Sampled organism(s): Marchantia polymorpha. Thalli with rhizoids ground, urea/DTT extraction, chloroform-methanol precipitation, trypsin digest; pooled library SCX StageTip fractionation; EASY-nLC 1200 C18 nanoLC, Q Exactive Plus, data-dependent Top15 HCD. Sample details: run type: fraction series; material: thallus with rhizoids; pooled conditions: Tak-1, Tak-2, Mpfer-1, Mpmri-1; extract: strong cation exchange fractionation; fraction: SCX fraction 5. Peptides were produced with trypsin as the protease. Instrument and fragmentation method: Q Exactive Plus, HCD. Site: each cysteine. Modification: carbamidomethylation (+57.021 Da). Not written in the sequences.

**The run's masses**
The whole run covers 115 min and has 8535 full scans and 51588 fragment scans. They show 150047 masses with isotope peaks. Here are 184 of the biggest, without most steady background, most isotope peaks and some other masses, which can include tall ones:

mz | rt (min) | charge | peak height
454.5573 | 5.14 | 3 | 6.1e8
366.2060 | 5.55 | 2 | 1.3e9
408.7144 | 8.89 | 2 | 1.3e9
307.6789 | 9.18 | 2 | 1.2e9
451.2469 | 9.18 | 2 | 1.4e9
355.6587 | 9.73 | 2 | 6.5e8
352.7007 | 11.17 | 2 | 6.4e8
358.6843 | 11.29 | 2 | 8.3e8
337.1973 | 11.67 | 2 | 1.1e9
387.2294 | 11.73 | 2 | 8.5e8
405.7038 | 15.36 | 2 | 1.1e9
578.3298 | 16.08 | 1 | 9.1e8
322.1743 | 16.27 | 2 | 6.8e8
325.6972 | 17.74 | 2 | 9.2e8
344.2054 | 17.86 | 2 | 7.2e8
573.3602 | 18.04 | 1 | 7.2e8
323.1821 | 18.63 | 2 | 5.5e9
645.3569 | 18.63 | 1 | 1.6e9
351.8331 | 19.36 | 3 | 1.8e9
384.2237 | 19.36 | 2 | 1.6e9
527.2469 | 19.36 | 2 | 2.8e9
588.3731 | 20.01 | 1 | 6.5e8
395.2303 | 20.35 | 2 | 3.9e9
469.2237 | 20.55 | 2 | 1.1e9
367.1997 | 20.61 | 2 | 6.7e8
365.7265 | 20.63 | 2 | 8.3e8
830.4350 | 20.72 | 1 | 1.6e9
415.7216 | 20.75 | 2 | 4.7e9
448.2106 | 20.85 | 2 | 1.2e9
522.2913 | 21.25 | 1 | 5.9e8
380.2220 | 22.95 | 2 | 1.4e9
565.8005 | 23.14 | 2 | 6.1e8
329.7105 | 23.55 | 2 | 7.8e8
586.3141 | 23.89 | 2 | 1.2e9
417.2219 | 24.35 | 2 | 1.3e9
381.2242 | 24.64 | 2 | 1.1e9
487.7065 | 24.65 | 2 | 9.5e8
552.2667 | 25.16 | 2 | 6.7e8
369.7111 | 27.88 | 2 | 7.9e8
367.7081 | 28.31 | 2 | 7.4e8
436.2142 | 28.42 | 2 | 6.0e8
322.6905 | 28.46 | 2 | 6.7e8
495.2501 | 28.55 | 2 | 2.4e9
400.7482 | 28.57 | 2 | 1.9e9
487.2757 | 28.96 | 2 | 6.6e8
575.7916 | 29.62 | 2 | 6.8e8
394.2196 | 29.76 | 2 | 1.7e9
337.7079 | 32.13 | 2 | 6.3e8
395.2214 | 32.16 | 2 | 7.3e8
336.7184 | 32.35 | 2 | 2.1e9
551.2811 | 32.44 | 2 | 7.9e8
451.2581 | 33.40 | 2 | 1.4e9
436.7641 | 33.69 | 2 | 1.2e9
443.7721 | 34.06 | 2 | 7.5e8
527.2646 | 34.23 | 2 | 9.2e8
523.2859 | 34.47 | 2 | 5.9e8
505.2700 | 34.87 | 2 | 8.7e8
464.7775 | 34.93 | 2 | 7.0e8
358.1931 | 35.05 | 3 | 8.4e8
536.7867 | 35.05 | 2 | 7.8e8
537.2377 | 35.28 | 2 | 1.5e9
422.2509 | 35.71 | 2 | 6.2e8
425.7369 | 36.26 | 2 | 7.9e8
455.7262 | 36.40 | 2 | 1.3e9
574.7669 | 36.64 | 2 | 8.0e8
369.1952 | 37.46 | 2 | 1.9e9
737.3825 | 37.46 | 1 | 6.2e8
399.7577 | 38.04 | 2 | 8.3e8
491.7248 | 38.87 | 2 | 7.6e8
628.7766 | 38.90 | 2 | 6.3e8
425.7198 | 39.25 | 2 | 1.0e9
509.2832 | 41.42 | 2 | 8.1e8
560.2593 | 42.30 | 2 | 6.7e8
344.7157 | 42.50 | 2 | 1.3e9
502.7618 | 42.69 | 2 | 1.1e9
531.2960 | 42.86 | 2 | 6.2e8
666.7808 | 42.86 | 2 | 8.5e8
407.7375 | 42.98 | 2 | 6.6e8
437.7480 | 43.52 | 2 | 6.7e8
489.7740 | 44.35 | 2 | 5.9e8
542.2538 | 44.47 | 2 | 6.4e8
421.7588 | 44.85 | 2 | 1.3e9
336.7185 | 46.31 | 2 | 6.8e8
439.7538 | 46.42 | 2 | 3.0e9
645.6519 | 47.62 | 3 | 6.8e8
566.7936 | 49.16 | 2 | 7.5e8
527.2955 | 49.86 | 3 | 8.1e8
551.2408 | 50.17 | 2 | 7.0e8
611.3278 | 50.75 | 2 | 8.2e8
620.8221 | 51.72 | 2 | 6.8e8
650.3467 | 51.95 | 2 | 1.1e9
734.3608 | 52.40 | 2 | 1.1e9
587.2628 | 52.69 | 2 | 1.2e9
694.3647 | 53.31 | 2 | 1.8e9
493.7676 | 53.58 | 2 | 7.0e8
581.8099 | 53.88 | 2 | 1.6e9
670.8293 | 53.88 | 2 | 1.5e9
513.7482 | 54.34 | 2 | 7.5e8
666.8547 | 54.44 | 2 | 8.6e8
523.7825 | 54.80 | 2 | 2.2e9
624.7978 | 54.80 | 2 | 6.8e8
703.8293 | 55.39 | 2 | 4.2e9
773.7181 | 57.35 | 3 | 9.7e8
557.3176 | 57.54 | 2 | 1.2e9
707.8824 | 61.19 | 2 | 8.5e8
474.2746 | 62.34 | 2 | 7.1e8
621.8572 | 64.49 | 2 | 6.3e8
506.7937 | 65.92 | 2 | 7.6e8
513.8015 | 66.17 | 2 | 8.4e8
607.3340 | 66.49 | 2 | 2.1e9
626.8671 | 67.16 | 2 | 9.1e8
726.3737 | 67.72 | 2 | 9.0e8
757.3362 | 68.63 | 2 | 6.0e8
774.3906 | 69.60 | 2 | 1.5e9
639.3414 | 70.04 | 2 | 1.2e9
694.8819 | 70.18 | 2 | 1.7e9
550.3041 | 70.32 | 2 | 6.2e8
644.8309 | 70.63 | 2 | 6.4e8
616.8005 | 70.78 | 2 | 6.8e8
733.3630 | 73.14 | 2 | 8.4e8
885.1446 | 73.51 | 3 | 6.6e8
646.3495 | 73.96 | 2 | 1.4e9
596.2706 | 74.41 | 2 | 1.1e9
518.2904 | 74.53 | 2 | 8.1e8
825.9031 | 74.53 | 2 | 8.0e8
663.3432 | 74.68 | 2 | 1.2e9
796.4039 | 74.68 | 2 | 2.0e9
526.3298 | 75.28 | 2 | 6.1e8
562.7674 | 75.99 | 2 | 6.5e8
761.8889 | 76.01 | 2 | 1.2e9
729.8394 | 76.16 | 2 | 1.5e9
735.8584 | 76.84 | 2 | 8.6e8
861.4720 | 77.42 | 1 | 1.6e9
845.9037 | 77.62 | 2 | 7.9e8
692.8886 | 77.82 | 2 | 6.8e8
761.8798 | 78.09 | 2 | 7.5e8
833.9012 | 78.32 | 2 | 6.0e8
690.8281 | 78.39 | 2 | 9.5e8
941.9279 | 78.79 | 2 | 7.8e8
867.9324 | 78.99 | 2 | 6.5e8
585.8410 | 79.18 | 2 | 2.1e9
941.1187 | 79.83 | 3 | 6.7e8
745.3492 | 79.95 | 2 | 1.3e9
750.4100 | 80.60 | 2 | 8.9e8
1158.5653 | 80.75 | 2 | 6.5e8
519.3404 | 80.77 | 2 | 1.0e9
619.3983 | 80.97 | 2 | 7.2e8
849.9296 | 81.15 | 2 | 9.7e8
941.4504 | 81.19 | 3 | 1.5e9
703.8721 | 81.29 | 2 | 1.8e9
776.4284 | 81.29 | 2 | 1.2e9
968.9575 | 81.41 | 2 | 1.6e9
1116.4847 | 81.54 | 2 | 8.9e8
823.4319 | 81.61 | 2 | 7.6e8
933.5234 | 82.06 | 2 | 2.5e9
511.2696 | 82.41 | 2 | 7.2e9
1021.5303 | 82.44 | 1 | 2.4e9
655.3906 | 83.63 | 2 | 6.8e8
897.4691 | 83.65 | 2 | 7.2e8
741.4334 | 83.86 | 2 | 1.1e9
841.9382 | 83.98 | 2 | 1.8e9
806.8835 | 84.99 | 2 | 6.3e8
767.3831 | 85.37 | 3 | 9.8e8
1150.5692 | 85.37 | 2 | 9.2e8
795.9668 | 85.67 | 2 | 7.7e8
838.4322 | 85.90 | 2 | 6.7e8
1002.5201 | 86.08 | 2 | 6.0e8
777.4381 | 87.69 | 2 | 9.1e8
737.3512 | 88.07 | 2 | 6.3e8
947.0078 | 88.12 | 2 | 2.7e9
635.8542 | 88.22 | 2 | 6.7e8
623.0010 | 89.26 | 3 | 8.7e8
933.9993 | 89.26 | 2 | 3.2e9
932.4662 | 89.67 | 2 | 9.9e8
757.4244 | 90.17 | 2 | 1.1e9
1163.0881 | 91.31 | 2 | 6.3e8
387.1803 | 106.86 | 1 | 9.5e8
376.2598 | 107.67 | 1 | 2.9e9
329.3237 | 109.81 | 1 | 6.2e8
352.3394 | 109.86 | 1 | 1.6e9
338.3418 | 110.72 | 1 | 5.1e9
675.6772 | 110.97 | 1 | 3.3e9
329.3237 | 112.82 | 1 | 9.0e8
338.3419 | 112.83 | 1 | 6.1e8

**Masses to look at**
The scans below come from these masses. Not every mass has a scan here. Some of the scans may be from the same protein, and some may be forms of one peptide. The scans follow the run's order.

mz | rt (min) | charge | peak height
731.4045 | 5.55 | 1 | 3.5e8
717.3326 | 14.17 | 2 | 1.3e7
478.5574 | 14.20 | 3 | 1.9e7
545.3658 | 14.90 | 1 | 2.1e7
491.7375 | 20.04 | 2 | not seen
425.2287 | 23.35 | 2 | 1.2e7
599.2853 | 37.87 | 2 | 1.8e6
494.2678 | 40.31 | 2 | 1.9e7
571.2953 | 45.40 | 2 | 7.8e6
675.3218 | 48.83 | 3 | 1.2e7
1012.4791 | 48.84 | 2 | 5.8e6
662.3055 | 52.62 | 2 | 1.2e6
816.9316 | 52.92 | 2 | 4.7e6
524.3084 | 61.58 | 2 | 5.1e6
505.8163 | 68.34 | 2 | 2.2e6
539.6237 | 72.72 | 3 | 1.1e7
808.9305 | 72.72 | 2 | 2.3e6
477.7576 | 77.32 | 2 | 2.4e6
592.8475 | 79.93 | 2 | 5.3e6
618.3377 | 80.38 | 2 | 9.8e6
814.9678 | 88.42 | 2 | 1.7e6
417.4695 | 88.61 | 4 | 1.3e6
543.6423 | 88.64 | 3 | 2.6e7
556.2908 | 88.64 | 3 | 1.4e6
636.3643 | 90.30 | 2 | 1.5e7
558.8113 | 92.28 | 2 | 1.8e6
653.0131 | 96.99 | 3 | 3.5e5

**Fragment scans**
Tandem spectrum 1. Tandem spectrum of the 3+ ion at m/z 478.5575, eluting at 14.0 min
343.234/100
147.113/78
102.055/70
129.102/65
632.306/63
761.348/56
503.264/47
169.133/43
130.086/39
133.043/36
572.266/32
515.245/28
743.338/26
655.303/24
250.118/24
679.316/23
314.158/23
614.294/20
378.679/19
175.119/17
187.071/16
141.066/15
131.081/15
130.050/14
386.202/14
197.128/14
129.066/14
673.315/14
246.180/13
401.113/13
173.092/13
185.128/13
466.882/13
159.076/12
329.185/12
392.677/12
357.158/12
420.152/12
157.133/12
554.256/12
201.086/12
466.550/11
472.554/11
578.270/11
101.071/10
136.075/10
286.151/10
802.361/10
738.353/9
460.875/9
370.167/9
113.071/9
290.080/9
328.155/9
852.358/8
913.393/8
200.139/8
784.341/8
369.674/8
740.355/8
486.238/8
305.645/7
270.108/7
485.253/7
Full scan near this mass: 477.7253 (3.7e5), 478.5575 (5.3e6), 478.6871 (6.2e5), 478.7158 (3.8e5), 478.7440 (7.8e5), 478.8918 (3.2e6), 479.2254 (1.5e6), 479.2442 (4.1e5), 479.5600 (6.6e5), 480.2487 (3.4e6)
Top hit: KAEGEGTEECPVK - 99%
Assignments:
- imm. E, 102.055
- y1-H2O, 129.102
- y1-NH3, 130.086
- int(GT-CO), 131.081
- imm. C(cam), 133.043
- int(GT-H2O), 141.066
- y1, 147.113
- int(GT), 159.076
- int(PV-CO), 169.133
- int(AE-CO), 173.092
- int(EG), 187.071
- int(PV), 197.128
- b2, 200.139
- int(AE), 201.086
- y2, 246.180
- int(EC), 290.080
- b7-H2O(2+), 328.155
- b3, 329.185
- y3, 343.234
- int(CPV), 357.158
- b4, 386.202
- b8-H2O(2+), 392.677
- precursor-H2O(3+), 472.554
- y4-H2O, 485.253
- y4-NH3, 486.238
- y4, 503.264
- b5, 515.245
- b6-H2O, 554.256
- b6, 572.266
- y5-H2O, 614.294
- y5, 632.306
- b7-H2O, 655.303
- b7, 673.315
- y6-H2O, 743.338
- y6, 761.348
- b8-H2O, 784.341
- b8, 802.361
- b9-H2O, 913.393

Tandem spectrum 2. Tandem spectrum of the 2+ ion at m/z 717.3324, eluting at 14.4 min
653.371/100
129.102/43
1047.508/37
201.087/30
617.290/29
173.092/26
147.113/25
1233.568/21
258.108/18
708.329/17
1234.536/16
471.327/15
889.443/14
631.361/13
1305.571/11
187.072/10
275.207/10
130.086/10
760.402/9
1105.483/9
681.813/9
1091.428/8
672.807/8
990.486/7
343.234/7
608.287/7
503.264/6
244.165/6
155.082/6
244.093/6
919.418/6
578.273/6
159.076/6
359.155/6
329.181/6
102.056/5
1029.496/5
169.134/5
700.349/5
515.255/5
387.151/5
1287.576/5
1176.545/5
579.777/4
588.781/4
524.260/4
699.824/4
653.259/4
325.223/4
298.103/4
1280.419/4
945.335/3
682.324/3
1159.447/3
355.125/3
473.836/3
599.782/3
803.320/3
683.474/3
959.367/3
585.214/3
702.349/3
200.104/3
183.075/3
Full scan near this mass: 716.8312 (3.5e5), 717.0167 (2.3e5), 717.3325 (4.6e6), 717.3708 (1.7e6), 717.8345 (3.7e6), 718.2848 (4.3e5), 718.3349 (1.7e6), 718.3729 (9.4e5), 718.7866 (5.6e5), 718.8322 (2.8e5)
Same neutral mass and time as scan 1, whose b3, b5, y3 and y4 recur. So it is probably the same peptide, though this scan can't settle it alone.
Top hit: unidentified

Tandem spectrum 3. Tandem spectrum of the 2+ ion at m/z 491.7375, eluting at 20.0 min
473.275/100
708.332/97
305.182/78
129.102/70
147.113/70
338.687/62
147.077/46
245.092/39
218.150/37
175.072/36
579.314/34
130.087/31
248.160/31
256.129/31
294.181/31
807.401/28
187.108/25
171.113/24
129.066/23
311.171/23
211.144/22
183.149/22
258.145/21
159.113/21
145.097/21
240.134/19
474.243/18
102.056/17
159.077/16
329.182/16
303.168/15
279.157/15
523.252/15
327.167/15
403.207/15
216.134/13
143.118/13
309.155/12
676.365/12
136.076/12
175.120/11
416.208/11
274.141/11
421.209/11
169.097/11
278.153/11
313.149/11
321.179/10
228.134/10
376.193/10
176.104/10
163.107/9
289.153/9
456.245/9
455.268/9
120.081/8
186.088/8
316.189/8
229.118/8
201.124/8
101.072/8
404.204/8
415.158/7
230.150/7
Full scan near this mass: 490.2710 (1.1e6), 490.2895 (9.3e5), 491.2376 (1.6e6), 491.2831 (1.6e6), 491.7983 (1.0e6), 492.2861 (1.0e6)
Top hit: SSVGQNDFK picked at isotope +1 - 98%
Assignments:
- imm. Q, 101.072
- imm. F, 120.081
- y1-H2O, 129.102
- y1-NH3, 130.087
- a2, 147.077
- y1, 147.113
- b2, 175.072
- b3-H2O, 256.129
- b3, 274.141
- y2, 294.181
- b4-H2O, 313.149
- y7(2+), 404.204
- int(GQND), 415.158
- y4, 523.252
- y6, 708.332
- y7, 807.401

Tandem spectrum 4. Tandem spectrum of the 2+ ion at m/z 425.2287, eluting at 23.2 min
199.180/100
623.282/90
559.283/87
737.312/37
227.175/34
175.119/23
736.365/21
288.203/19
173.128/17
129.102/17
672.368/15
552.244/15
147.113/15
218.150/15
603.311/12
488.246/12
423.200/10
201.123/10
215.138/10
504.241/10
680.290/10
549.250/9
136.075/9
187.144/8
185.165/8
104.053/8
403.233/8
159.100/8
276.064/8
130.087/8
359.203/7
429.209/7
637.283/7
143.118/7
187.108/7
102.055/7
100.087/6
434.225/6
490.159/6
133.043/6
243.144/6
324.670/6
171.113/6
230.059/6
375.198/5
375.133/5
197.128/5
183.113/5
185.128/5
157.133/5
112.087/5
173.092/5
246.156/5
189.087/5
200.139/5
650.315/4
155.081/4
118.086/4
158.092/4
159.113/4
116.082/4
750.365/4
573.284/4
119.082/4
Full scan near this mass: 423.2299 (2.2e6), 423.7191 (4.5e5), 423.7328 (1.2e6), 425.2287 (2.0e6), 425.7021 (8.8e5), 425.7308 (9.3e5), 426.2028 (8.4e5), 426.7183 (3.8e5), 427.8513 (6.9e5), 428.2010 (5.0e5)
Top hit: LLAETM(+15.99)R - 98%
Assignments:
- imm. E, 102.055
- imm. M, 104.053
- imm. R-NH3, 112.087
- y1-NH3, 158.092
- y1, 175.119
- a2, 199.180
- b2, 227.175
- y3-CH4SO, 359.203
- y3, 423.200
- y4-CH4SO, 488.246
- y4, 552.244
- y5-CH4SO, 559.283
- y5, 623.282
- y6-CH4SO, 672.368
- y6, 736.365
Probably mixed in: LGMDTDAK/2 at m/z 425.70, with y1 147.113, b2 171.113, y2 218.150, y4 434.225, y5 549.250, y6 680.290, y7 737.312

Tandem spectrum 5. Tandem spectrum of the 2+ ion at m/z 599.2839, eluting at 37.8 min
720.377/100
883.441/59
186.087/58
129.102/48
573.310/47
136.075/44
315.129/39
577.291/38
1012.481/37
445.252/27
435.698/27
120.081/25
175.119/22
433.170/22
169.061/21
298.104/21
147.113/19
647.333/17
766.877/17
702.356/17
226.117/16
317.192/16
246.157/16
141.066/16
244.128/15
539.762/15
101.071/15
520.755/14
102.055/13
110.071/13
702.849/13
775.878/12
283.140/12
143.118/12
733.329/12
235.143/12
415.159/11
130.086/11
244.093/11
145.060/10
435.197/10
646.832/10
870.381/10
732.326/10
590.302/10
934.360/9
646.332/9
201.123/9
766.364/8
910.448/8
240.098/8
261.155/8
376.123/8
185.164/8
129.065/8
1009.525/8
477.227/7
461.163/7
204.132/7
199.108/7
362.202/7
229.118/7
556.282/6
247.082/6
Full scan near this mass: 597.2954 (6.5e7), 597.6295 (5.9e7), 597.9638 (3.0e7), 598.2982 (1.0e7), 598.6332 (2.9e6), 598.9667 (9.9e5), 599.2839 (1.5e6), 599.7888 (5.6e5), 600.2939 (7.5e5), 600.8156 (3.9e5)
Top hit: ANEYFQQAAR - 99%
Assignments:
- imm. Q, 101.071
- imm. E, 102.055
- imm. F, 120.081
- imm. Y, 136.075
- b2-NH3, 169.061
- y1, 175.119
- b2, 186.087
- int(NE), 244.093
- y2, 246.157
- b3-NH3, 298.104
- b3, 315.129
- y3, 317.192
- y4, 445.252
- b4-NH3, 461.163
- y5-NH3, 556.282
- y5, 573.310
- y6, 720.377
- y7, 883.441
- y8, 1012.481

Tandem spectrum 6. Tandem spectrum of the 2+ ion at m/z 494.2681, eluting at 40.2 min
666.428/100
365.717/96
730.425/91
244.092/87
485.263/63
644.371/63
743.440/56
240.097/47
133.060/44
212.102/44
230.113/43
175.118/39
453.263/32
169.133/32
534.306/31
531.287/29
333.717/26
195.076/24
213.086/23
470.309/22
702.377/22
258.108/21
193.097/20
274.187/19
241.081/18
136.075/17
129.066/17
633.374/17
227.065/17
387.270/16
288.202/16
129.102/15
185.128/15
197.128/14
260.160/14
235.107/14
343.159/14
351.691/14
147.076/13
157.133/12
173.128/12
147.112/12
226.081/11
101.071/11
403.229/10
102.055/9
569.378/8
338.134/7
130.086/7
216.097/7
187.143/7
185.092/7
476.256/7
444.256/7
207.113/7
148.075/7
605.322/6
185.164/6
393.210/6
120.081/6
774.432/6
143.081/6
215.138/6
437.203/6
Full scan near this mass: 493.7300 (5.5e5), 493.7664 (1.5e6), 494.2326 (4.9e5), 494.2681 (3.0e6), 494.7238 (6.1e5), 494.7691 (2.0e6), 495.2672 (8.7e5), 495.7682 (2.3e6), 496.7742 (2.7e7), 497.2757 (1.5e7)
Top hit: QEPVM(+15.99)VLR - 99%
Assignments:
- a1, 101.071
- imm. E, 102.055
- y1, 175.118
- a2, 230.113
- b2-H2O, 240.097
- b2-NH3, 241.081
- b2, 258.108
- y2, 288.202
- y6-CH4SO(2+), 333.717
- b3-NH3, 338.134
- y6(2+), 365.717
- y3, 387.270
- b4-NH3, 437.203
- y4-CH4SO, 470.309
- precursor-H2O(2+), 485.263
- y4, 534.306
- y5-CH4SO, 569.378
- y5, 633.374
- y6-CH4SO, 666.428
- y6, 730.425

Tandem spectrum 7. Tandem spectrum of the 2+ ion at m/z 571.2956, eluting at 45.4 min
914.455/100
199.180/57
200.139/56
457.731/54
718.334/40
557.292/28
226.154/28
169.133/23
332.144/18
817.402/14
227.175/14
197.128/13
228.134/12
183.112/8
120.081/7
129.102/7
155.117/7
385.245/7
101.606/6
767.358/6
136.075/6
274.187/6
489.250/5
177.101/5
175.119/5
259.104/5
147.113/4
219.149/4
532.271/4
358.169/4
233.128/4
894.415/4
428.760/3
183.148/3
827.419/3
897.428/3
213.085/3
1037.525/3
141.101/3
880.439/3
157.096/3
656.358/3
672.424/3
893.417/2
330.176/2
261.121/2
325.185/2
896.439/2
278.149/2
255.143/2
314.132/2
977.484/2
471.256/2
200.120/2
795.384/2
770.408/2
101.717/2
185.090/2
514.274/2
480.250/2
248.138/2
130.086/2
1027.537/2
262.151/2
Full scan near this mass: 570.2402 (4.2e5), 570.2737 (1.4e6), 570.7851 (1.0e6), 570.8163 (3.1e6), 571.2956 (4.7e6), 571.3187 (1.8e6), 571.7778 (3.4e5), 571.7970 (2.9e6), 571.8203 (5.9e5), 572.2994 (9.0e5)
Top hit: NLPVGEEEVR - 99%
Assignments:
- int(VG-CO), 129.102
- int(VG), 157.096
- int(PV-CO), 169.133
- y1, 175.119
- int(PV), 197.128
- a2, 200.139
- b2, 228.134
- y2, 274.187
- b3, 325.185
- y8(2+), 457.731
- y9(2+), 514.274
- y4, 532.271
- y6, 718.334
- y7, 817.402
- y8-H2O, 896.439
- y8-NH3, 897.428
- y8, 914.455
- y9, 1027.537

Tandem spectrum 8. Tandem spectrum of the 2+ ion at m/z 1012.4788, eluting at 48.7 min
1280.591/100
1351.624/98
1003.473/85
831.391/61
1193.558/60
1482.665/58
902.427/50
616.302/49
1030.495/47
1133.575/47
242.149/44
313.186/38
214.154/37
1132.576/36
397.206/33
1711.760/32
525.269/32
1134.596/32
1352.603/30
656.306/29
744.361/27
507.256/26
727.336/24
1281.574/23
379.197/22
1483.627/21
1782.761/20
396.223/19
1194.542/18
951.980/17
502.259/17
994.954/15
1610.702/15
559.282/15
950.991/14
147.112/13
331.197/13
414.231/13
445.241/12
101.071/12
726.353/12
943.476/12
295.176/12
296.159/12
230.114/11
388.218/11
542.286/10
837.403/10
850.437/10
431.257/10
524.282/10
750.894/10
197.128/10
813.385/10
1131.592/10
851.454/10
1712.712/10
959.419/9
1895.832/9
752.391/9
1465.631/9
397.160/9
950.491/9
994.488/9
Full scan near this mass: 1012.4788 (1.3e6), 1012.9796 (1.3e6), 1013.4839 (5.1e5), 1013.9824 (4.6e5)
Top hit: QLATQMASYQASQGGGGGPSK - 99%
Assignments:
- a1, 101.071
- y1, 147.112
- a2, 214.154
- int(TQ), 230.114
- b2, 242.149
- b3-H2O, 295.176
- b3-NH3, 296.159
- b3, 313.186
- y3, 331.197
- y4, 388.218
- b4-H2O, 396.223
- b4-NH3, 397.206
- b4, 414.231
- y5, 445.241
- y6, 502.259
- b5-H2O, 524.282
- b5-NH3, 525.269
- b5, 542.286
- y7, 559.282
- y8, 616.302
- b6-NH3, 656.306
- b7-H2O, 726.353
- b7-NH3, 727.336
- b7, 744.361
- b8-H2O, 813.385
- b8, 831.391
- y11, 902.427
- precursor-H2O(2+), 1003.473
- y12, 1030.495
- b11, 1193.558
- b12, 1280.591
- y15, 1351.624
- y16-NH3, 1465.631
- y16, 1482.665
- y17, 1610.702
- y18, 1711.760

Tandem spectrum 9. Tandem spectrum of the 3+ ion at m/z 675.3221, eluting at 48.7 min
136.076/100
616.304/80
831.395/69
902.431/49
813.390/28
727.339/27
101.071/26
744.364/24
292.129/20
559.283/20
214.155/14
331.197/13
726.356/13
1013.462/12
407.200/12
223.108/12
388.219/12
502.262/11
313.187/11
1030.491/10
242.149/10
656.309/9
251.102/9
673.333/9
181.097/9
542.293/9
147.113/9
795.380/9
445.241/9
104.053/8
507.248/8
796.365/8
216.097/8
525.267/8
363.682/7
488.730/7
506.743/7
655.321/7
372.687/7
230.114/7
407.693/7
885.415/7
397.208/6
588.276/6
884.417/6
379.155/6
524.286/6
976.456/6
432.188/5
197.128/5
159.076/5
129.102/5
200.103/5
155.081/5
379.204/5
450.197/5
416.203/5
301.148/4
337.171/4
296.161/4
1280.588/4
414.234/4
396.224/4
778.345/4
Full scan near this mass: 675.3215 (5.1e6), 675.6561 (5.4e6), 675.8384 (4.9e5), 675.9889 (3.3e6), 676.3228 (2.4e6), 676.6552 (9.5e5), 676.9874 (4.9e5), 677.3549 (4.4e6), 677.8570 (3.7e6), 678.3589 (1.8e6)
Same neutral mass as scan 8, at another charge and at about the same time. Shared peaks include that scan's y3, y4, y5, y6, y7, y8, y11 and y12.
Top hit: QLATQMASYQASQGGGGGPSK - 99%
Assignments:
- a1, 101.071
- imm. M, 104.053
- y1-H2O, 129.102
- imm. Y, 136.076
- y1, 147.113
- int(GP), 155.081
- int(AS), 159.076
- int(QA), 200.103
- a2, 214.155
- int(SQ), 216.097
- int(SY-CO), 223.108
- int(TQ), 230.114
- b2, 242.149
- int(SY), 251.102
- int(YQ), 292.129
- b3-NH3, 296.161
- int(ATQ), 301.148
- b3, 313.187
- y3, 331.197
- y9-H2O(2+), 363.682
- y9(2+), 372.687
- y4, 388.219
- b4-H2O, 396.224
- b4-NH3, 397.208
- y10-H2O(2+), 407.200
- b4, 414.234
- y10(2+), 416.203
- int(ATQM), 432.188
- y5, 445.241
- int(ASYQ), 450.197
- y6, 502.262
- y12-H2O(2+), 506.743
- y12-H2O(2+)+i, 507.248
- b5-H2O, 524.286
- b5-NH3, 525.267
- b5, 542.293
- y7, 559.283
- y13-H2O(2+), 588.276
- y8, 616.304
- b6-H2O, 655.321
- b6-NH3, 656.309
- b6, 673.333
- b7-H2O, 726.356
- b7-NH3, 727.339
- b7, 744.364
- b8-H2O, 813.390
- b8, 831.395
- y11-H2O, 884.417
- y11-H2O+i, 885.415
- y11, 902.431
- b9-H2O, 976.456
- y12-NH3, 1013.462
- y12, 1030.491
- b12, 1280.588

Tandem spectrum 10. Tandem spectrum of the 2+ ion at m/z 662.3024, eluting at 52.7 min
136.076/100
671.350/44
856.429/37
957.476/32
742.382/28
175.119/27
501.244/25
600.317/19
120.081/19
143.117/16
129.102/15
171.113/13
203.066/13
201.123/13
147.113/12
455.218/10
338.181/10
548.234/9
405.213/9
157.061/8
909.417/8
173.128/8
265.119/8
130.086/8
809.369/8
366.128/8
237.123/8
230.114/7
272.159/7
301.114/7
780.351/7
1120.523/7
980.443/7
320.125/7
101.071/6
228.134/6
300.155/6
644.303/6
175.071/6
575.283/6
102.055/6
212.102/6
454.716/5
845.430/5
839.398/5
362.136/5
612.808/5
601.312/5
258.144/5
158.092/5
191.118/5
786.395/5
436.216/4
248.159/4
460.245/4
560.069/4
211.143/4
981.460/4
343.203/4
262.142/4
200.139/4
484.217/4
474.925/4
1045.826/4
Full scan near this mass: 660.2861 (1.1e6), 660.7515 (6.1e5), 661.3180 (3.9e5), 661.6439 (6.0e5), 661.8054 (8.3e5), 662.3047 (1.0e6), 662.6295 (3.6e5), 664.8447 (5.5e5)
Top hit: SDYTNAAVYYR picked at isotope +1 - 90%
Assignments:
- imm. Y, 136.076
- int(AV-CO), 143.117
- y1-NH3, 158.092
- int(AV), 171.113
- a2, 175.071
- y1, 175.119
- b2, 203.066
- int(YT-CO), 237.123
- int(YT), 265.119
- y2, 338.181
- b3, 366.128
- int(AAVY), 405.213
- y3-NH3, 484.217
- y3, 501.244
- y4, 600.317
- y5, 671.350
- y6, 742.382
- y7-NH3, 839.398
- y7, 856.429
- y8, 957.476

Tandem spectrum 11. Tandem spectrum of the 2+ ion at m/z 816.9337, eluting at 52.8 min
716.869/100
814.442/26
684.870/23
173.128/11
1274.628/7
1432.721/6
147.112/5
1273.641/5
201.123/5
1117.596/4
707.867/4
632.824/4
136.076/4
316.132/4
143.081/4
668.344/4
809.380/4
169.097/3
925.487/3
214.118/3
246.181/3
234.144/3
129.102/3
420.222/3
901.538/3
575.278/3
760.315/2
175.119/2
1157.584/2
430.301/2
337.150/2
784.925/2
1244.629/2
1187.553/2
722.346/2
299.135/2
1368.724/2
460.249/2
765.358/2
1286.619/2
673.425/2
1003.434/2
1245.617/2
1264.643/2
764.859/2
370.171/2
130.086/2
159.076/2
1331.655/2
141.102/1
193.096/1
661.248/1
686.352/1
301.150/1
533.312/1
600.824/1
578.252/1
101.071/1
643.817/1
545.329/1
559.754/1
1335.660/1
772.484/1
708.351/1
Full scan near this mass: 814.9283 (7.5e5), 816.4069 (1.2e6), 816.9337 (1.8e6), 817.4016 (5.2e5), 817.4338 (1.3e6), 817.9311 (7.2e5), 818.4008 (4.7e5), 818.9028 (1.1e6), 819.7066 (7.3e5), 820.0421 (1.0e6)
Top hit: TVPAM(+15.99)SEEVKDALVK - 90%
Assignments:
- y1-H2O, 129.102
- y1-NH3, 130.086
- int(PA-CO), 141.102
- y1, 147.112
- int(PA), 169.097
- a2, 173.128
- b2, 201.123
- y2, 246.181
- int(PAM(+15.99)), 316.132
- y4, 430.301
- y5, 545.329
- y11-CH4SO(2+), 600.824
- y11(2+), 632.824
- int(PAM(+15.99)SEE), 661.248
- y12(2+), 668.344
- y6, 673.425
- y13-CH4SO(2+), 684.870
- y13-H2O(2+), 707.867
- y13-NH3(2+), 708.351
- y13(2+), 716.869
- y7, 772.484
- precursor-CH4SO(2+), 784.925
- y8, 901.538
- y11, 1264.643
- y13-CH4SO, 1368.724
- y13, 1432.721

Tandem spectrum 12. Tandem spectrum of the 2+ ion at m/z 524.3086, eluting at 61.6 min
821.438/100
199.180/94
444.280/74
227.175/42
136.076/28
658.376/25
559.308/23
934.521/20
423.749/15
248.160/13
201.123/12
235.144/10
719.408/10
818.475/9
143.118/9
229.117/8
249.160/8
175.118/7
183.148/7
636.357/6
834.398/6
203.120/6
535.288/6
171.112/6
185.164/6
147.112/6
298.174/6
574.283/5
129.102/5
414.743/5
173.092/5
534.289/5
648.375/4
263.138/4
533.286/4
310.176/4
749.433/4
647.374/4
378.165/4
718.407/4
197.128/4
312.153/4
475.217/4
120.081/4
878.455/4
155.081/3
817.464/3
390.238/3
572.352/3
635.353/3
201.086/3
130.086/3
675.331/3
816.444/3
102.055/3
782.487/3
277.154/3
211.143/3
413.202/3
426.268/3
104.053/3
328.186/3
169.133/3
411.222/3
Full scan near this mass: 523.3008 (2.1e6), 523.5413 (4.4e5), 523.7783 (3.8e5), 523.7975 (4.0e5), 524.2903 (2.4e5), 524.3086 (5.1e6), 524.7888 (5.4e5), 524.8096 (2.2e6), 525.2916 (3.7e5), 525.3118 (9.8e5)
Top hit: ILYVDPVTK - 99%
Assignments:
- y1-H2O, 129.102
- y1-NH3, 130.086
- imm. Y, 136.076
- y1, 147.112
- int(PV-CO), 169.133
- int(PV), 197.128
- a2, 199.180
- int(VT), 201.123
- b2, 227.175
- int(YV-CO), 235.144
- y2, 248.160
- int(LY-CO), 249.160
- int(YV), 263.138
- int(LY), 277.154
- int(PVT), 298.174
- int(VDP), 312.153
- int(YVD), 378.165
- b3, 390.238
- y7(2+), 411.222
- int(DPVT), 413.202
- y4-H2O, 426.268
- y4, 444.280
- int(YVDP), 475.217
- y5, 559.308
- y6, 658.376
- y7, 821.438
- y8, 934.521

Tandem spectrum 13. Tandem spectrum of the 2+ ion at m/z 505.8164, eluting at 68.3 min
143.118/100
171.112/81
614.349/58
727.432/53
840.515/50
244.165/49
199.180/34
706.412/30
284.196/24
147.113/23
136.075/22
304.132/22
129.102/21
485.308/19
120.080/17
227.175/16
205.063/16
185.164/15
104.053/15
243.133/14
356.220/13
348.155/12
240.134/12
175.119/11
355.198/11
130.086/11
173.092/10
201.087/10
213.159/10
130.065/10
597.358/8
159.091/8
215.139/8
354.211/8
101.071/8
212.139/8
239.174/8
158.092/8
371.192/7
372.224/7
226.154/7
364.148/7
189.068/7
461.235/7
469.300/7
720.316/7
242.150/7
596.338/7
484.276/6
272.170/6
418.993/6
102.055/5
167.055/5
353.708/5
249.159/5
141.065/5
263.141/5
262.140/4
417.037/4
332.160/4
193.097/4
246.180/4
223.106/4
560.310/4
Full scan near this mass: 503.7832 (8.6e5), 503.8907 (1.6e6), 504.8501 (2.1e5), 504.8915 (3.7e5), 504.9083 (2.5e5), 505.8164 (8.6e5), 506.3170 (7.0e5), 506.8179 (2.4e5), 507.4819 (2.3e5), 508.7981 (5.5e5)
Top hit: AVLLELQPK - 99%
Assignments:
- imm. Q, 101.071
- imm. E, 102.055
- y1-H2O, 129.102
- y1-NH3, 130.086
- a2, 143.118
- y1, 147.113
- b2, 171.112
- int(VL-CO), 185.164
- int(LL-CO), 199.180
- int(VL), 213.159
- int(LE-CO), 215.139
- y2-H2O, 226.154
- int(LL), 227.175
- int(LQ), 242.150
- int(LE), 243.133
- y2, 244.165
- b3, 284.196
- y3-H2O, 354.211
- y3-NH3, 355.198
- int(LLE), 356.220
- int(ELQ), 371.192
- y3, 372.224
- int(LLEL), 469.300
- int(LELQ), 484.276
- y4, 485.308
- y5-H2O, 596.338
- y5, 614.349
- y6, 727.432
- y7, 840.515

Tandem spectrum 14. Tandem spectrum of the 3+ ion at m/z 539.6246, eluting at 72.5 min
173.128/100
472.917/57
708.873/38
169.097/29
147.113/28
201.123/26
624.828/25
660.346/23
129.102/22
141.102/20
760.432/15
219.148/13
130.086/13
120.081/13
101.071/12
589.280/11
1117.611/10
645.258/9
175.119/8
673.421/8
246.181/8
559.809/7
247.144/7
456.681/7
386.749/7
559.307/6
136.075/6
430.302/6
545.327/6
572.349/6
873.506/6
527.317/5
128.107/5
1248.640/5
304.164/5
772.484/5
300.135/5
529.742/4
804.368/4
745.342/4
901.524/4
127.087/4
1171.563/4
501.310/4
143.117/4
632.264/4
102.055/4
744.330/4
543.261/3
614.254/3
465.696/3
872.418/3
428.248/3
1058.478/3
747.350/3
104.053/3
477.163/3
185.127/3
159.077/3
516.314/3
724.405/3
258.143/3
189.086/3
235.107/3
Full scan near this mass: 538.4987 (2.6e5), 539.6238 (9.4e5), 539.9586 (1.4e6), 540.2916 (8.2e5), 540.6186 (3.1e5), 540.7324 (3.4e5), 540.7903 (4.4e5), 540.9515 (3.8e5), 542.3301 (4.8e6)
Relative to scan 11, the neutral mass is about 16.00 Da lighter. Shared peaks include that scan's b2, y1, y2, y4, y5, y6, y7 and y8. Moved by the same mass, divided by the ion's charge: that scan's y11 to 1248.640, y11(2+) to 624.828, y12(2+) to 660.346, y13(2+) to 708.873.
Top hit: TVPAMSEEVKDALVK - 99%
Assignments:
- imm. E, 102.055
- imm. M, 104.053
- y1-H2O, 129.102
- y1-NH3, 130.086
- int(PA-CO), 141.102
- y1, 147.113
- int(PA), 169.097
- a2, 173.128
- int(AL), 185.127
- b2, 201.123
- y2, 246.181
- int(PAM), 300.135
- y7(2+), 386.749
- int(KDAL), 428.248
- y4, 430.302
- y13(3+), 472.917
- int(MSEE), 477.163
- y5-H2O, 527.317
- y5, 545.327
- y10(2+), 559.307
- y10(2+)+i, 559.809
- y11(2+), 624.828
- int(PAMSEE), 645.258
- y12(2+), 660.346
- y6, 673.421
- y13(2+), 708.873
- y7, 772.484
- y8, 901.524
- y10, 1117.611
- y11, 1248.640

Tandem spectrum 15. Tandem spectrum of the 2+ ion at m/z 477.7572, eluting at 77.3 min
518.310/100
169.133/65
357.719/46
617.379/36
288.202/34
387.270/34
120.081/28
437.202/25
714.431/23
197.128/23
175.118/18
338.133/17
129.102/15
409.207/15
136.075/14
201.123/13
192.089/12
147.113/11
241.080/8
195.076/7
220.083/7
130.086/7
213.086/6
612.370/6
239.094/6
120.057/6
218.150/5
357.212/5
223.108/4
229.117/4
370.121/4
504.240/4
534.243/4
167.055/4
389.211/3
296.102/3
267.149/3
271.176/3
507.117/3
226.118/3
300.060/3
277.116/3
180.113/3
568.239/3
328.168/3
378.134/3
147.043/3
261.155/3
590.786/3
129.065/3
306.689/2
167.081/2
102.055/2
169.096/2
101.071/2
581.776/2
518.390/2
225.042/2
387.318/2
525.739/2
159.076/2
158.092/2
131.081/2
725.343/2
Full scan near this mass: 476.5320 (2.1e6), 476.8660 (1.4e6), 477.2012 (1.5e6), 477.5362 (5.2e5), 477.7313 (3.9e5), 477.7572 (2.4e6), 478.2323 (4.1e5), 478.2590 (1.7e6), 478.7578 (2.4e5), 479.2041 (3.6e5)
Relative to scan 6, the neutral mass is about 33.02 Da lighter. The peaks in common include scan 6's y1, y2 and y3.
Top hit: (-17.03)-QEPVMVLR - 99%
Assignments:
- imm. Q, 101.071
- imm. E, 102.055
- y1-NH3, 158.092
- int(PV-CO), 169.133
- y1, 175.118
- int(PV), 197.128
- a2, 213.086
- b2, 241.080
- y2-NH3, 271.176
- y2, 288.202
- int(PVM), 328.168
- b3, 338.133
- y6(2+), 357.719
- y3, 387.270
- a4, 409.207
- b4, 437.202
- y4, 518.310
- b5, 568.239
- y5, 617.379
- y6, 714.431

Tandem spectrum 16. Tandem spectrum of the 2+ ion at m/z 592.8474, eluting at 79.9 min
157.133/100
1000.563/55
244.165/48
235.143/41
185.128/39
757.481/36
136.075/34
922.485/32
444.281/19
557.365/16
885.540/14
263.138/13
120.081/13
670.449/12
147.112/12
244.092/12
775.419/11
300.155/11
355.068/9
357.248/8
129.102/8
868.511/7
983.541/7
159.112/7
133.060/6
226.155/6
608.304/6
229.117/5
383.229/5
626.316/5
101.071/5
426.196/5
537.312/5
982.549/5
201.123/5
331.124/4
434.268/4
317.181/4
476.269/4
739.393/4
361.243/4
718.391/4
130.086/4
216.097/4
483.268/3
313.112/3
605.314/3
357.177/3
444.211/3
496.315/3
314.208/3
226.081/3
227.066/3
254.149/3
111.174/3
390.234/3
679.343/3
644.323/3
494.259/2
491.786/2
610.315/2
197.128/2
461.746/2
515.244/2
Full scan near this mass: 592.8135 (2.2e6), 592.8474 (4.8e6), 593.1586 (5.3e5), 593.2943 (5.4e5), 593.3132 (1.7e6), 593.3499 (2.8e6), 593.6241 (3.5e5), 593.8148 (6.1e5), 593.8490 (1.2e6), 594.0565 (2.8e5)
Top hit: ALDQSLLSLPK - 99%
Assignments:
- imm. Q, 101.071
- y1-H2O, 129.102
- y1-NH3, 130.086
- y1, 147.112
- a2, 157.133
- b2, 185.128
- int(SL), 201.123
- int(QS), 216.097
- y2-H2O, 226.155
- int(LD), 229.117
- int(DQ), 244.092
- y2, 244.165
- b3, 300.155
- int(DQS-H2O), 313.112
- int(SLL), 314.208
- int(DQS), 331.124
- int(LDQ), 357.177
- y3, 357.248
- y8-H2O(2+), 434.268
- int(LDQS), 444.211
- y4, 444.281
- y9-H2O(2+), 491.786
- b5, 515.244
- y5, 557.365
- b6-H2O, 610.315
- y6, 670.449
- y7, 757.481
- y8-NH3, 868.511
- y8, 885.540
- y9-H2O, 982.549
- y9-NH3, 983.541
- y9, 1000.563
Probably mixed in: YVFGIEDTLK/2 at m/z 592.81, with b2 263.138, y3 361.243, y4 476.269, y5 605.314, y6 718.391, y7 775.419, y8 922.485

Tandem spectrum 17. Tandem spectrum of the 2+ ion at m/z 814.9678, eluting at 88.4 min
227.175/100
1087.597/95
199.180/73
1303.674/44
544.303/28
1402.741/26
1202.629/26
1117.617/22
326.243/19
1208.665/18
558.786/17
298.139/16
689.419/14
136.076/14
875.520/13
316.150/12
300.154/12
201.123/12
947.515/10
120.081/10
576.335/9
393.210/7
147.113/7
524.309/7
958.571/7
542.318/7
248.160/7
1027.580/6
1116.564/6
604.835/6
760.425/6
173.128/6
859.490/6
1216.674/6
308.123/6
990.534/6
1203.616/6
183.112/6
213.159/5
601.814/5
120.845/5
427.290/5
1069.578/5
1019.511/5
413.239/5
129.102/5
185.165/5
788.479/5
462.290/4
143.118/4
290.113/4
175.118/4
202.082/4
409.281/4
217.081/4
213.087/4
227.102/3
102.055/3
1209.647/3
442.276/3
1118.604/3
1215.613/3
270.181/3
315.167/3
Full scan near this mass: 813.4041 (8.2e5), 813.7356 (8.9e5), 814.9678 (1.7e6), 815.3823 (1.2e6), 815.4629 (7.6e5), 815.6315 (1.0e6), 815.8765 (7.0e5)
Top hit: LIVTDPDSVLNTLTK - 90%
Assignments:
- y1-H2O, 129.102
- y1, 147.113
- int(VT-CO), 173.128
- int(VT-H2O), 183.112
- int(IV-CO), 185.165
- a2, 199.180
- int(VT), 201.123
- int(DP), 213.087
- int(IV), 213.159
- int(TD), 217.081
- b2, 227.175
- y2, 248.160
- int(VTD-H2O), 298.139
- int(VTD), 316.150
- b3, 326.243
- b4-H2O, 409.281
- b4, 427.290
- y4, 462.290
- b5-H2O, 524.309
- b5, 542.318
- y10(2+), 544.303
- y5, 576.335
- y11(2+), 601.814
- y6, 689.419
- y7, 788.479
- y8, 875.520
- y10-H2O, 1069.578
- y10, 1087.597
- y11, 1202.629
- y12, 1303.674
- y13, 1402.741

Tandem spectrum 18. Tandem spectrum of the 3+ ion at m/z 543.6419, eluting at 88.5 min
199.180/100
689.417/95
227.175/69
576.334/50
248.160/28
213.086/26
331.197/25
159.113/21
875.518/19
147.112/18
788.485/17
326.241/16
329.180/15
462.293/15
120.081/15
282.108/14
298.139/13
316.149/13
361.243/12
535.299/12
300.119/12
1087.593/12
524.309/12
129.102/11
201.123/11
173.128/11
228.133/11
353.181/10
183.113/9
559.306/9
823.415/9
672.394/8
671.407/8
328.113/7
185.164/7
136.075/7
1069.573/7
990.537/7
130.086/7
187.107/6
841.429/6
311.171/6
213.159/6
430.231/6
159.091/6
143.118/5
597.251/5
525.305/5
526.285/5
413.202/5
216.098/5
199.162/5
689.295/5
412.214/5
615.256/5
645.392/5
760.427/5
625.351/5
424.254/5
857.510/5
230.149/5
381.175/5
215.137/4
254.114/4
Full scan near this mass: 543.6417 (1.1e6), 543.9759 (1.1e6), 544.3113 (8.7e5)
Same neutral mass as scan 17, at another charge and at about the same time. Recurring here: that scan's y1, y2, y4, y5, y6, y7, y8 and y10.
Top hit: LIVTDPDSVLNTLTK - 99%
Assignments:
- y1-H2O, 129.102
- y1-NH3, 130.086
- y1, 147.112
- int(SV-CO), 159.113
- int(VT-CO), 173.128
- int(VT-H2O), 183.113
- int(IV-CO), 185.164
- int(SV), 187.107
- a2, 199.180
- int(VT), 201.123
- int(DP), 213.086
- int(IV), 213.159
- int(TL), 215.137
- int(NT), 216.098
- b2, 227.175
- int(LN), 228.133
- y2-H2O, 230.149
- y2, 248.160
- int(PDS-H2O), 282.108
- int(VTD-H2O), 298.139
- int(PDS), 300.119
- int(LNT-H2O), 311.171
- int(VTD), 316.149
- b3, 326.241
- int(DPD), 328.113
- int(LNT), 329.180
- y3, 361.243
- int(VTDP), 413.202
- int(NTLT), 430.231
- y4, 462.293
- b5-H2O, 524.309
- y10-H2O(2+), 535.299
- y5-NH3, 559.306
- y5, 576.334
- y6-H2O, 671.407
- y6-NH3, 672.394
- y6, 689.417
- y7, 788.485
- b8-H2O, 823.415
- b8, 841.429
- y8-H2O, 857.510
- y8, 875.518
- y9, 990.537
- y10, 1087.593

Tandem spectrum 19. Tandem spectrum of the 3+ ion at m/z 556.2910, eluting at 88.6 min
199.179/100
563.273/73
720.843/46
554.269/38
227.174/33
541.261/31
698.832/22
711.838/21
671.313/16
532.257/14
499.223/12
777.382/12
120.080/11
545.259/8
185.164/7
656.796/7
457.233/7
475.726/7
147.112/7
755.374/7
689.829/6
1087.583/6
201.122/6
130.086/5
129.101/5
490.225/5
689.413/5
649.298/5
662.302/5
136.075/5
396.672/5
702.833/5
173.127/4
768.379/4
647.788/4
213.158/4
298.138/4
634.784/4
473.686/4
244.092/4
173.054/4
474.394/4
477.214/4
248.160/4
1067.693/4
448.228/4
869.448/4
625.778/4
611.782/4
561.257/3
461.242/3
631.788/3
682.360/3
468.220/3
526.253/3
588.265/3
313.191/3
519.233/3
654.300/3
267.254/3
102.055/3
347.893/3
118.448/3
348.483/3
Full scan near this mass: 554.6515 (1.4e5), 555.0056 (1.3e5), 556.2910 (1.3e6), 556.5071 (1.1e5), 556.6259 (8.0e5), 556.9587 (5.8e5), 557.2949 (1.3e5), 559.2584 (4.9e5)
Compared with scan 17, the neutral mass is about 37.93 Da heavier. Shared peaks include scan 17's b2, y1, y2 and y6. Moved by the same mass, divided by the ion's charge: scan 17's y10(2+) to 563.273.
Top hit: LIVTDPDSVLNTLTK, carrying a calcium ion in place of two protons (+37.947 Da) at an undetermined site - 90%
Assignments:
- y1-H2O, 129.101
- y1-NH3, 130.086
- y1, 147.112
- int(VT-CO), 173.127
- int(IV-CO), 185.164
- a2, 199.179
- int(VT), 201.122
- int(IV), 213.158
- b2, 227.174
- y2, 248.160
- y10-H2O(2+), 554.269
- y10(2+), 563.273
- y11-H2O(2+), 611.782
- y12-H2O(2+), 662.302
- y12(2+), 671.313
- y6, 689.413
- y13-H2O(2+), 711.838
- y13(2+), 720.843
- y14-H2O(2+), 768.379
- y14(2+), 777.382

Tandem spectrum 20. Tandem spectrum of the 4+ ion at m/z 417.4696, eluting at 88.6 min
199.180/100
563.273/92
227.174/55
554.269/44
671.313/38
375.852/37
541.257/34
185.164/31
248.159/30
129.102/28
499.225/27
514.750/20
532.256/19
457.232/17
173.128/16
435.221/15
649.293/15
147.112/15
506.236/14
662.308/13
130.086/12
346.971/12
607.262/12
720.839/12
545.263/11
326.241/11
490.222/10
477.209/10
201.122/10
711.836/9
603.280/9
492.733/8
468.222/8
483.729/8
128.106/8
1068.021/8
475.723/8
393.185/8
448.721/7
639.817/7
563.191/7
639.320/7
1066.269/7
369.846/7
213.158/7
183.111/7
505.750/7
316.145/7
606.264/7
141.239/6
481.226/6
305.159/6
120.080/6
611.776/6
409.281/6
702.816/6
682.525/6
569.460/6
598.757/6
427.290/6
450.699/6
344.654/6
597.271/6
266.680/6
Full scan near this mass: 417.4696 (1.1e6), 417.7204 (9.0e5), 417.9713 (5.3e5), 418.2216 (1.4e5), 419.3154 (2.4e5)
The same neutral mass as scan 19, in a different charge state and at about the same time. Recurring here: scan 19's b2, y1, y2, y10(2+), y12(2+) and y13(2+).
Top hit: LIVTDPDSVLNTLTK with a calcium ion in place of two protons (+37.947 Da) (unlocalised) - 90%
Assignments:
- y1-H2O, 129.102
- y1-NH3, 130.086
- y1, 147.112
- int(VT-CO), 173.128
- int(VT-H2O), 183.111
- int(IV-CO), 185.164
- a2, 199.180
- int(VT), 201.122
- int(IV), 213.158
- b2, 227.174
- y2, 248.159
- b3, 326.241
- b4-H2O, 409.281
- b4, 427.290
- y9-NH3(2+), 506.236
- y9(2+), 514.750
- y10-H2O(2+), 554.269
- y10(2+), 563.273
- y11-H2O(2+), 611.776
- y12-H2O(2+), 662.308
- y12(2+), 671.313
- y13-H2O(2+), 711.836
- y13(2+), 720.839

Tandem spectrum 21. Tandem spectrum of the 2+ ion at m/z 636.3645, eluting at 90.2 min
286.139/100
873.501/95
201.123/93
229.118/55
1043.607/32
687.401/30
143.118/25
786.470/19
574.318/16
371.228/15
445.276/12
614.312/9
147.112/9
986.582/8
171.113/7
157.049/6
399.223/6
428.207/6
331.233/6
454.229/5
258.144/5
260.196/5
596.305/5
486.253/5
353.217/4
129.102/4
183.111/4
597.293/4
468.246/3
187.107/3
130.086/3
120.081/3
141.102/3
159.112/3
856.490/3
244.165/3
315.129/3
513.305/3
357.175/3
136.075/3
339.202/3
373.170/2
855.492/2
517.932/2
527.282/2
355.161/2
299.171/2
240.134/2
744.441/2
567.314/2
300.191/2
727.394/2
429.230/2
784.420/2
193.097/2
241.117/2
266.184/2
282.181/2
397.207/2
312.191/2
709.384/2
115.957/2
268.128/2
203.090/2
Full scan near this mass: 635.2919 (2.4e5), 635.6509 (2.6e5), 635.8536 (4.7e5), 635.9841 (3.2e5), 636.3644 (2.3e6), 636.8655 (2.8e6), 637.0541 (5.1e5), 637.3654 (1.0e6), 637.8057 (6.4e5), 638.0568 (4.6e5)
Top hit: DLGISVLENAIK - 99%
Assignments:
- y1-H2O, 129.102
- y1-NH3, 130.086
- int(LG-CO), 143.118
- y1, 147.112
- int(SV-CO), 159.112
- int(LG), 171.113
- int(SV), 187.107
- a2, 201.123
- b2, 229.118
- a3, 258.144
- y2, 260.196
- b3-H2O, 268.128
- int(ISV-H2O), 282.181
- b3, 286.139
- int(NAI), 299.171
- int(ISV), 300.191
- int(ENA), 315.129
- y3, 331.233
- int(LEN), 357.175
- a4, 371.228
- b4, 399.223
- int(SVLE), 429.230
- y4, 445.276
- b5-H2O, 468.246
- b5, 486.253
- y10-H2O(2+), 513.305
- b6-H2O, 567.314
- y5, 574.318
- y6, 687.401
- y7, 786.470
- y8-H2O, 855.492
- y8, 873.501
- y9, 986.582
- y10, 1043.607

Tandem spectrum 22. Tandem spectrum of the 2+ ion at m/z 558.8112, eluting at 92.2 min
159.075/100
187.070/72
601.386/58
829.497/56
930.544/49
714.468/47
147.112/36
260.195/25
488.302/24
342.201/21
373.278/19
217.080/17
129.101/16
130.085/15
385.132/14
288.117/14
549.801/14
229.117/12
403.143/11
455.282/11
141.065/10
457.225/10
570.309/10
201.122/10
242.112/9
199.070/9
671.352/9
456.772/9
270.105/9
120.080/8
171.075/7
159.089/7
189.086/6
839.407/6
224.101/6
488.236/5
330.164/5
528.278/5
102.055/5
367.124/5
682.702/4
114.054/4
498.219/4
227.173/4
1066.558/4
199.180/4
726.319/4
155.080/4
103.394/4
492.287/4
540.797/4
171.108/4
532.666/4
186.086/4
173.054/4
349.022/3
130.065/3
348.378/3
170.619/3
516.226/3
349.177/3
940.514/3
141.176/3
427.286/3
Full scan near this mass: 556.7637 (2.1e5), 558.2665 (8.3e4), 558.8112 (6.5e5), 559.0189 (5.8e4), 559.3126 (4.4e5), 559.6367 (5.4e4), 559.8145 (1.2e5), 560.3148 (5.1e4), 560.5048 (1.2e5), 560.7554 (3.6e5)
Top hit: DATDILDILK - 99%
Assignments:
- y1-H2O, 129.101
- y1-NH3, 130.085
- y1, 147.112
- a2, 159.075
- b2, 187.070
- int(TD-CO), 189.086
- int(TD-H2O), 199.070
- int(IL-CO), 199.180
- int(DI-CO), 201.122
- int(TD), 217.080
- int(IL), 227.173
- int(DI), 229.117
- y2, 260.195
- b3-H2O, 270.105
- b3, 288.117
- int(TDI), 330.164
- int(DIL), 342.201
- y3, 373.278
- b4-H2O, 385.132
- b4, 403.143
- int(ILDI), 455.282
- y8-H2O(2+), 456.772
- int(DILD), 457.225
- y4, 488.302
- y9-H2O(2+), 492.287
- b5-H2O, 498.219
- b5, 516.226
- precursor-H2O(2+), 549.801
- y5, 601.386
- y6, 714.468
- b7-H2O, 726.319
- y7, 829.497
- b8-H2O, 839.407
- y8, 930.544

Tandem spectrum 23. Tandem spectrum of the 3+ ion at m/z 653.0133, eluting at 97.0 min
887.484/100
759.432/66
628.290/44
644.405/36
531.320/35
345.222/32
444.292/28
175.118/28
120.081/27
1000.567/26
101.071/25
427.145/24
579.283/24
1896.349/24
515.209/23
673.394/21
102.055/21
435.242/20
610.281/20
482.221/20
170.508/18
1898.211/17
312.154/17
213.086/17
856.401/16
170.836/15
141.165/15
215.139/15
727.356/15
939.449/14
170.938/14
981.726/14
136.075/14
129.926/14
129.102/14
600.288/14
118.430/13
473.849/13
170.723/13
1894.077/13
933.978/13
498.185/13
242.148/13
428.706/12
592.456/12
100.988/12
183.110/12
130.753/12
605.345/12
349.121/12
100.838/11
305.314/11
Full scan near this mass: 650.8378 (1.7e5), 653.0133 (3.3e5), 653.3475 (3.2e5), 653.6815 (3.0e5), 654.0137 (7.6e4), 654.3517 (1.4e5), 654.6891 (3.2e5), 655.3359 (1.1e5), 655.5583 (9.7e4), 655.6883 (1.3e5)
Top hit: QEDAAIVETLQDLSVGLR - 99%
Assignments:
- a1, 101.071
- imm. E, 102.055
- y1, 175.118
- int(TL), 215.139
- int(LQ), 242.148
- y3, 345.222
- b4-NH3, 427.145
- y8-H2O(2+), 435.242
- y4, 444.292
- b5-NH3, 498.185
- b5, 515.209
- y5, 531.320
- b6-H2O, 610.281
- b6, 628.290
- y6, 644.405
- b7, 727.356
- y7, 759.432
- b8, 856.401
- y8, 887.484
- y9, 1000.567

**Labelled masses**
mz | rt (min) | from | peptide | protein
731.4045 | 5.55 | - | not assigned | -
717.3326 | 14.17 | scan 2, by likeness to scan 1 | KAEGEGTEECPVK | S1 motif domain-containing protein (A0A176WEU9)
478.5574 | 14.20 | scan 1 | KAEGEGTEECPVK | S1 motif domain-containing protein (A0A176WEU9)
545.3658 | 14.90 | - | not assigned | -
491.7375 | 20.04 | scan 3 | SSVGQNDFK picked at isotope +1 | S1 motif domain-containing protein (A0AAF6APH8)
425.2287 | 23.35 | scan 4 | LLAETM(+15.99)R | S1 motif domain-containing protein (A0A176WEU9)
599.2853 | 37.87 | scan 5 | ANEYFQQAAR | Mitochondrial import receptor subunit TOM20 (A0A176VL76)
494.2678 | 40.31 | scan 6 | QEPVM(+15.99)VLR | S1 motif domain-containing protein (A0A176WEU9)
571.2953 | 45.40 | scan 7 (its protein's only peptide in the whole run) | NLPVGEEEVR | peptidylprolyl isomerase (A0AAF6BXQ2) (rests on one peptide)
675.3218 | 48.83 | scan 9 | QLATQMASYQASQGGGGGPSK | Mitochondrial import receptor subunit TOM20 (A0A176VL76)
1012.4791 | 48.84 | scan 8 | QLATQMASYQASQGGGGGPSK | Mitochondrial import receptor subunit TOM20 (A0A176VL76)
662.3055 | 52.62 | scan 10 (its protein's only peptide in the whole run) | SDYTNAAVYYR picked at isotope +1 | Uncharacterized protein (A0A176WI30) (rests on one peptide)
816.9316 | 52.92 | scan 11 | TVPAM(+15.99)SEEVKDALVK | S1 motif domain-containing protein (A0A176WEU9)
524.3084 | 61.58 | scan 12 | ILYVDPVTK | S1 motif domain-containing protein (A0AAF6APH8)
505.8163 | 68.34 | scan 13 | AVLLELQPK | S1 motif domain-containing protein (A0AAF6APH8)
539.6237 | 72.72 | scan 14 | TVPAMSEEVKDALVK | S1 motif domain-containing protein (A0A176WEU9)
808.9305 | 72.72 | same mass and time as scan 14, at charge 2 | TVPAMSEEVKDALVK | S1 motif domain-containing protein (A0A176WEU9)
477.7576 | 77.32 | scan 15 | (-17.03)-QEPVMVLR | S1 motif domain-containing protein (A0A176WEU9)
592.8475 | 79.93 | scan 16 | ALDQSLLSLPK | S1 motif domain-containing protein (A0AAF6APH8)
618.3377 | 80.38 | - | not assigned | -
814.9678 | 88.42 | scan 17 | LIVTDPDSVLNTLTK | S1 motif domain-containing protein (A0A176WEU9)
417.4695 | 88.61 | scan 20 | LIVTDPDSVLNTLTK and a calcium ion in place of two protons (+37.947 Da), position not fixed by the fragments | S1 motif domain-containing protein (A0A176WEU9)
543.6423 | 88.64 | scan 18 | LIVTDPDSVLNTLTK | S1 motif domain-containing protein (A0A176WEU9)
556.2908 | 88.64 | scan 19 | LIVTDPDSVLNTLTK plus a calcium ion in place of two protons (+37.947 Da), site not determined | S1 motif domain-containing protein (A0A176WEU9)
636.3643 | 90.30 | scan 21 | DLGISVLENAIK | S1 motif domain-containing protein (A0A176WEU9)
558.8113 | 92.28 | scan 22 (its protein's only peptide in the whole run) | DATDILDILK | Uncharacterized protein (A0A176WI30) (rests on one peptide)
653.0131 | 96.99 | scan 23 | QEDAAIVETLQDLSVGLR | S1 motif domain-containing protein (A0AAF6APH8)

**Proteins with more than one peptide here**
- Scans 1, 4, 6, 11, 14, 15, 17, 18, 19, 20 and 21: 6 peptides of S1 motif domain-containing protein (AXG93_3384s1210, A0A176WEU9). These scans cover residues 68-75, 147-161, 176-190, 226-238, 257-268 and 297-303 of its 340 residues.
- Scans 3, 12, 13, 16 and 23: 5 peptides of S1 motif domain-containing protein (Mp_1g12810, A0AAF6APH8). These scans cover residues 310-318, 422-430, 1399-1416, 1865-1875 and 1939-1947 of its 1985 residues.
- Scans 5, 8 and 9: 2 peptides of Mitochondrial import receptor subunit TOM20 (AXG93_154s1690, A0A176VL76). These scans cover residues 100-109 and 144-164 of its 208 residues.
- Scans 10 and 22: 2 peptides of Uncharacterized protein (AXG93_1089s1060, A0A176WI30). These scans cover residues 25-34 and 319-329 of its 1076 residues.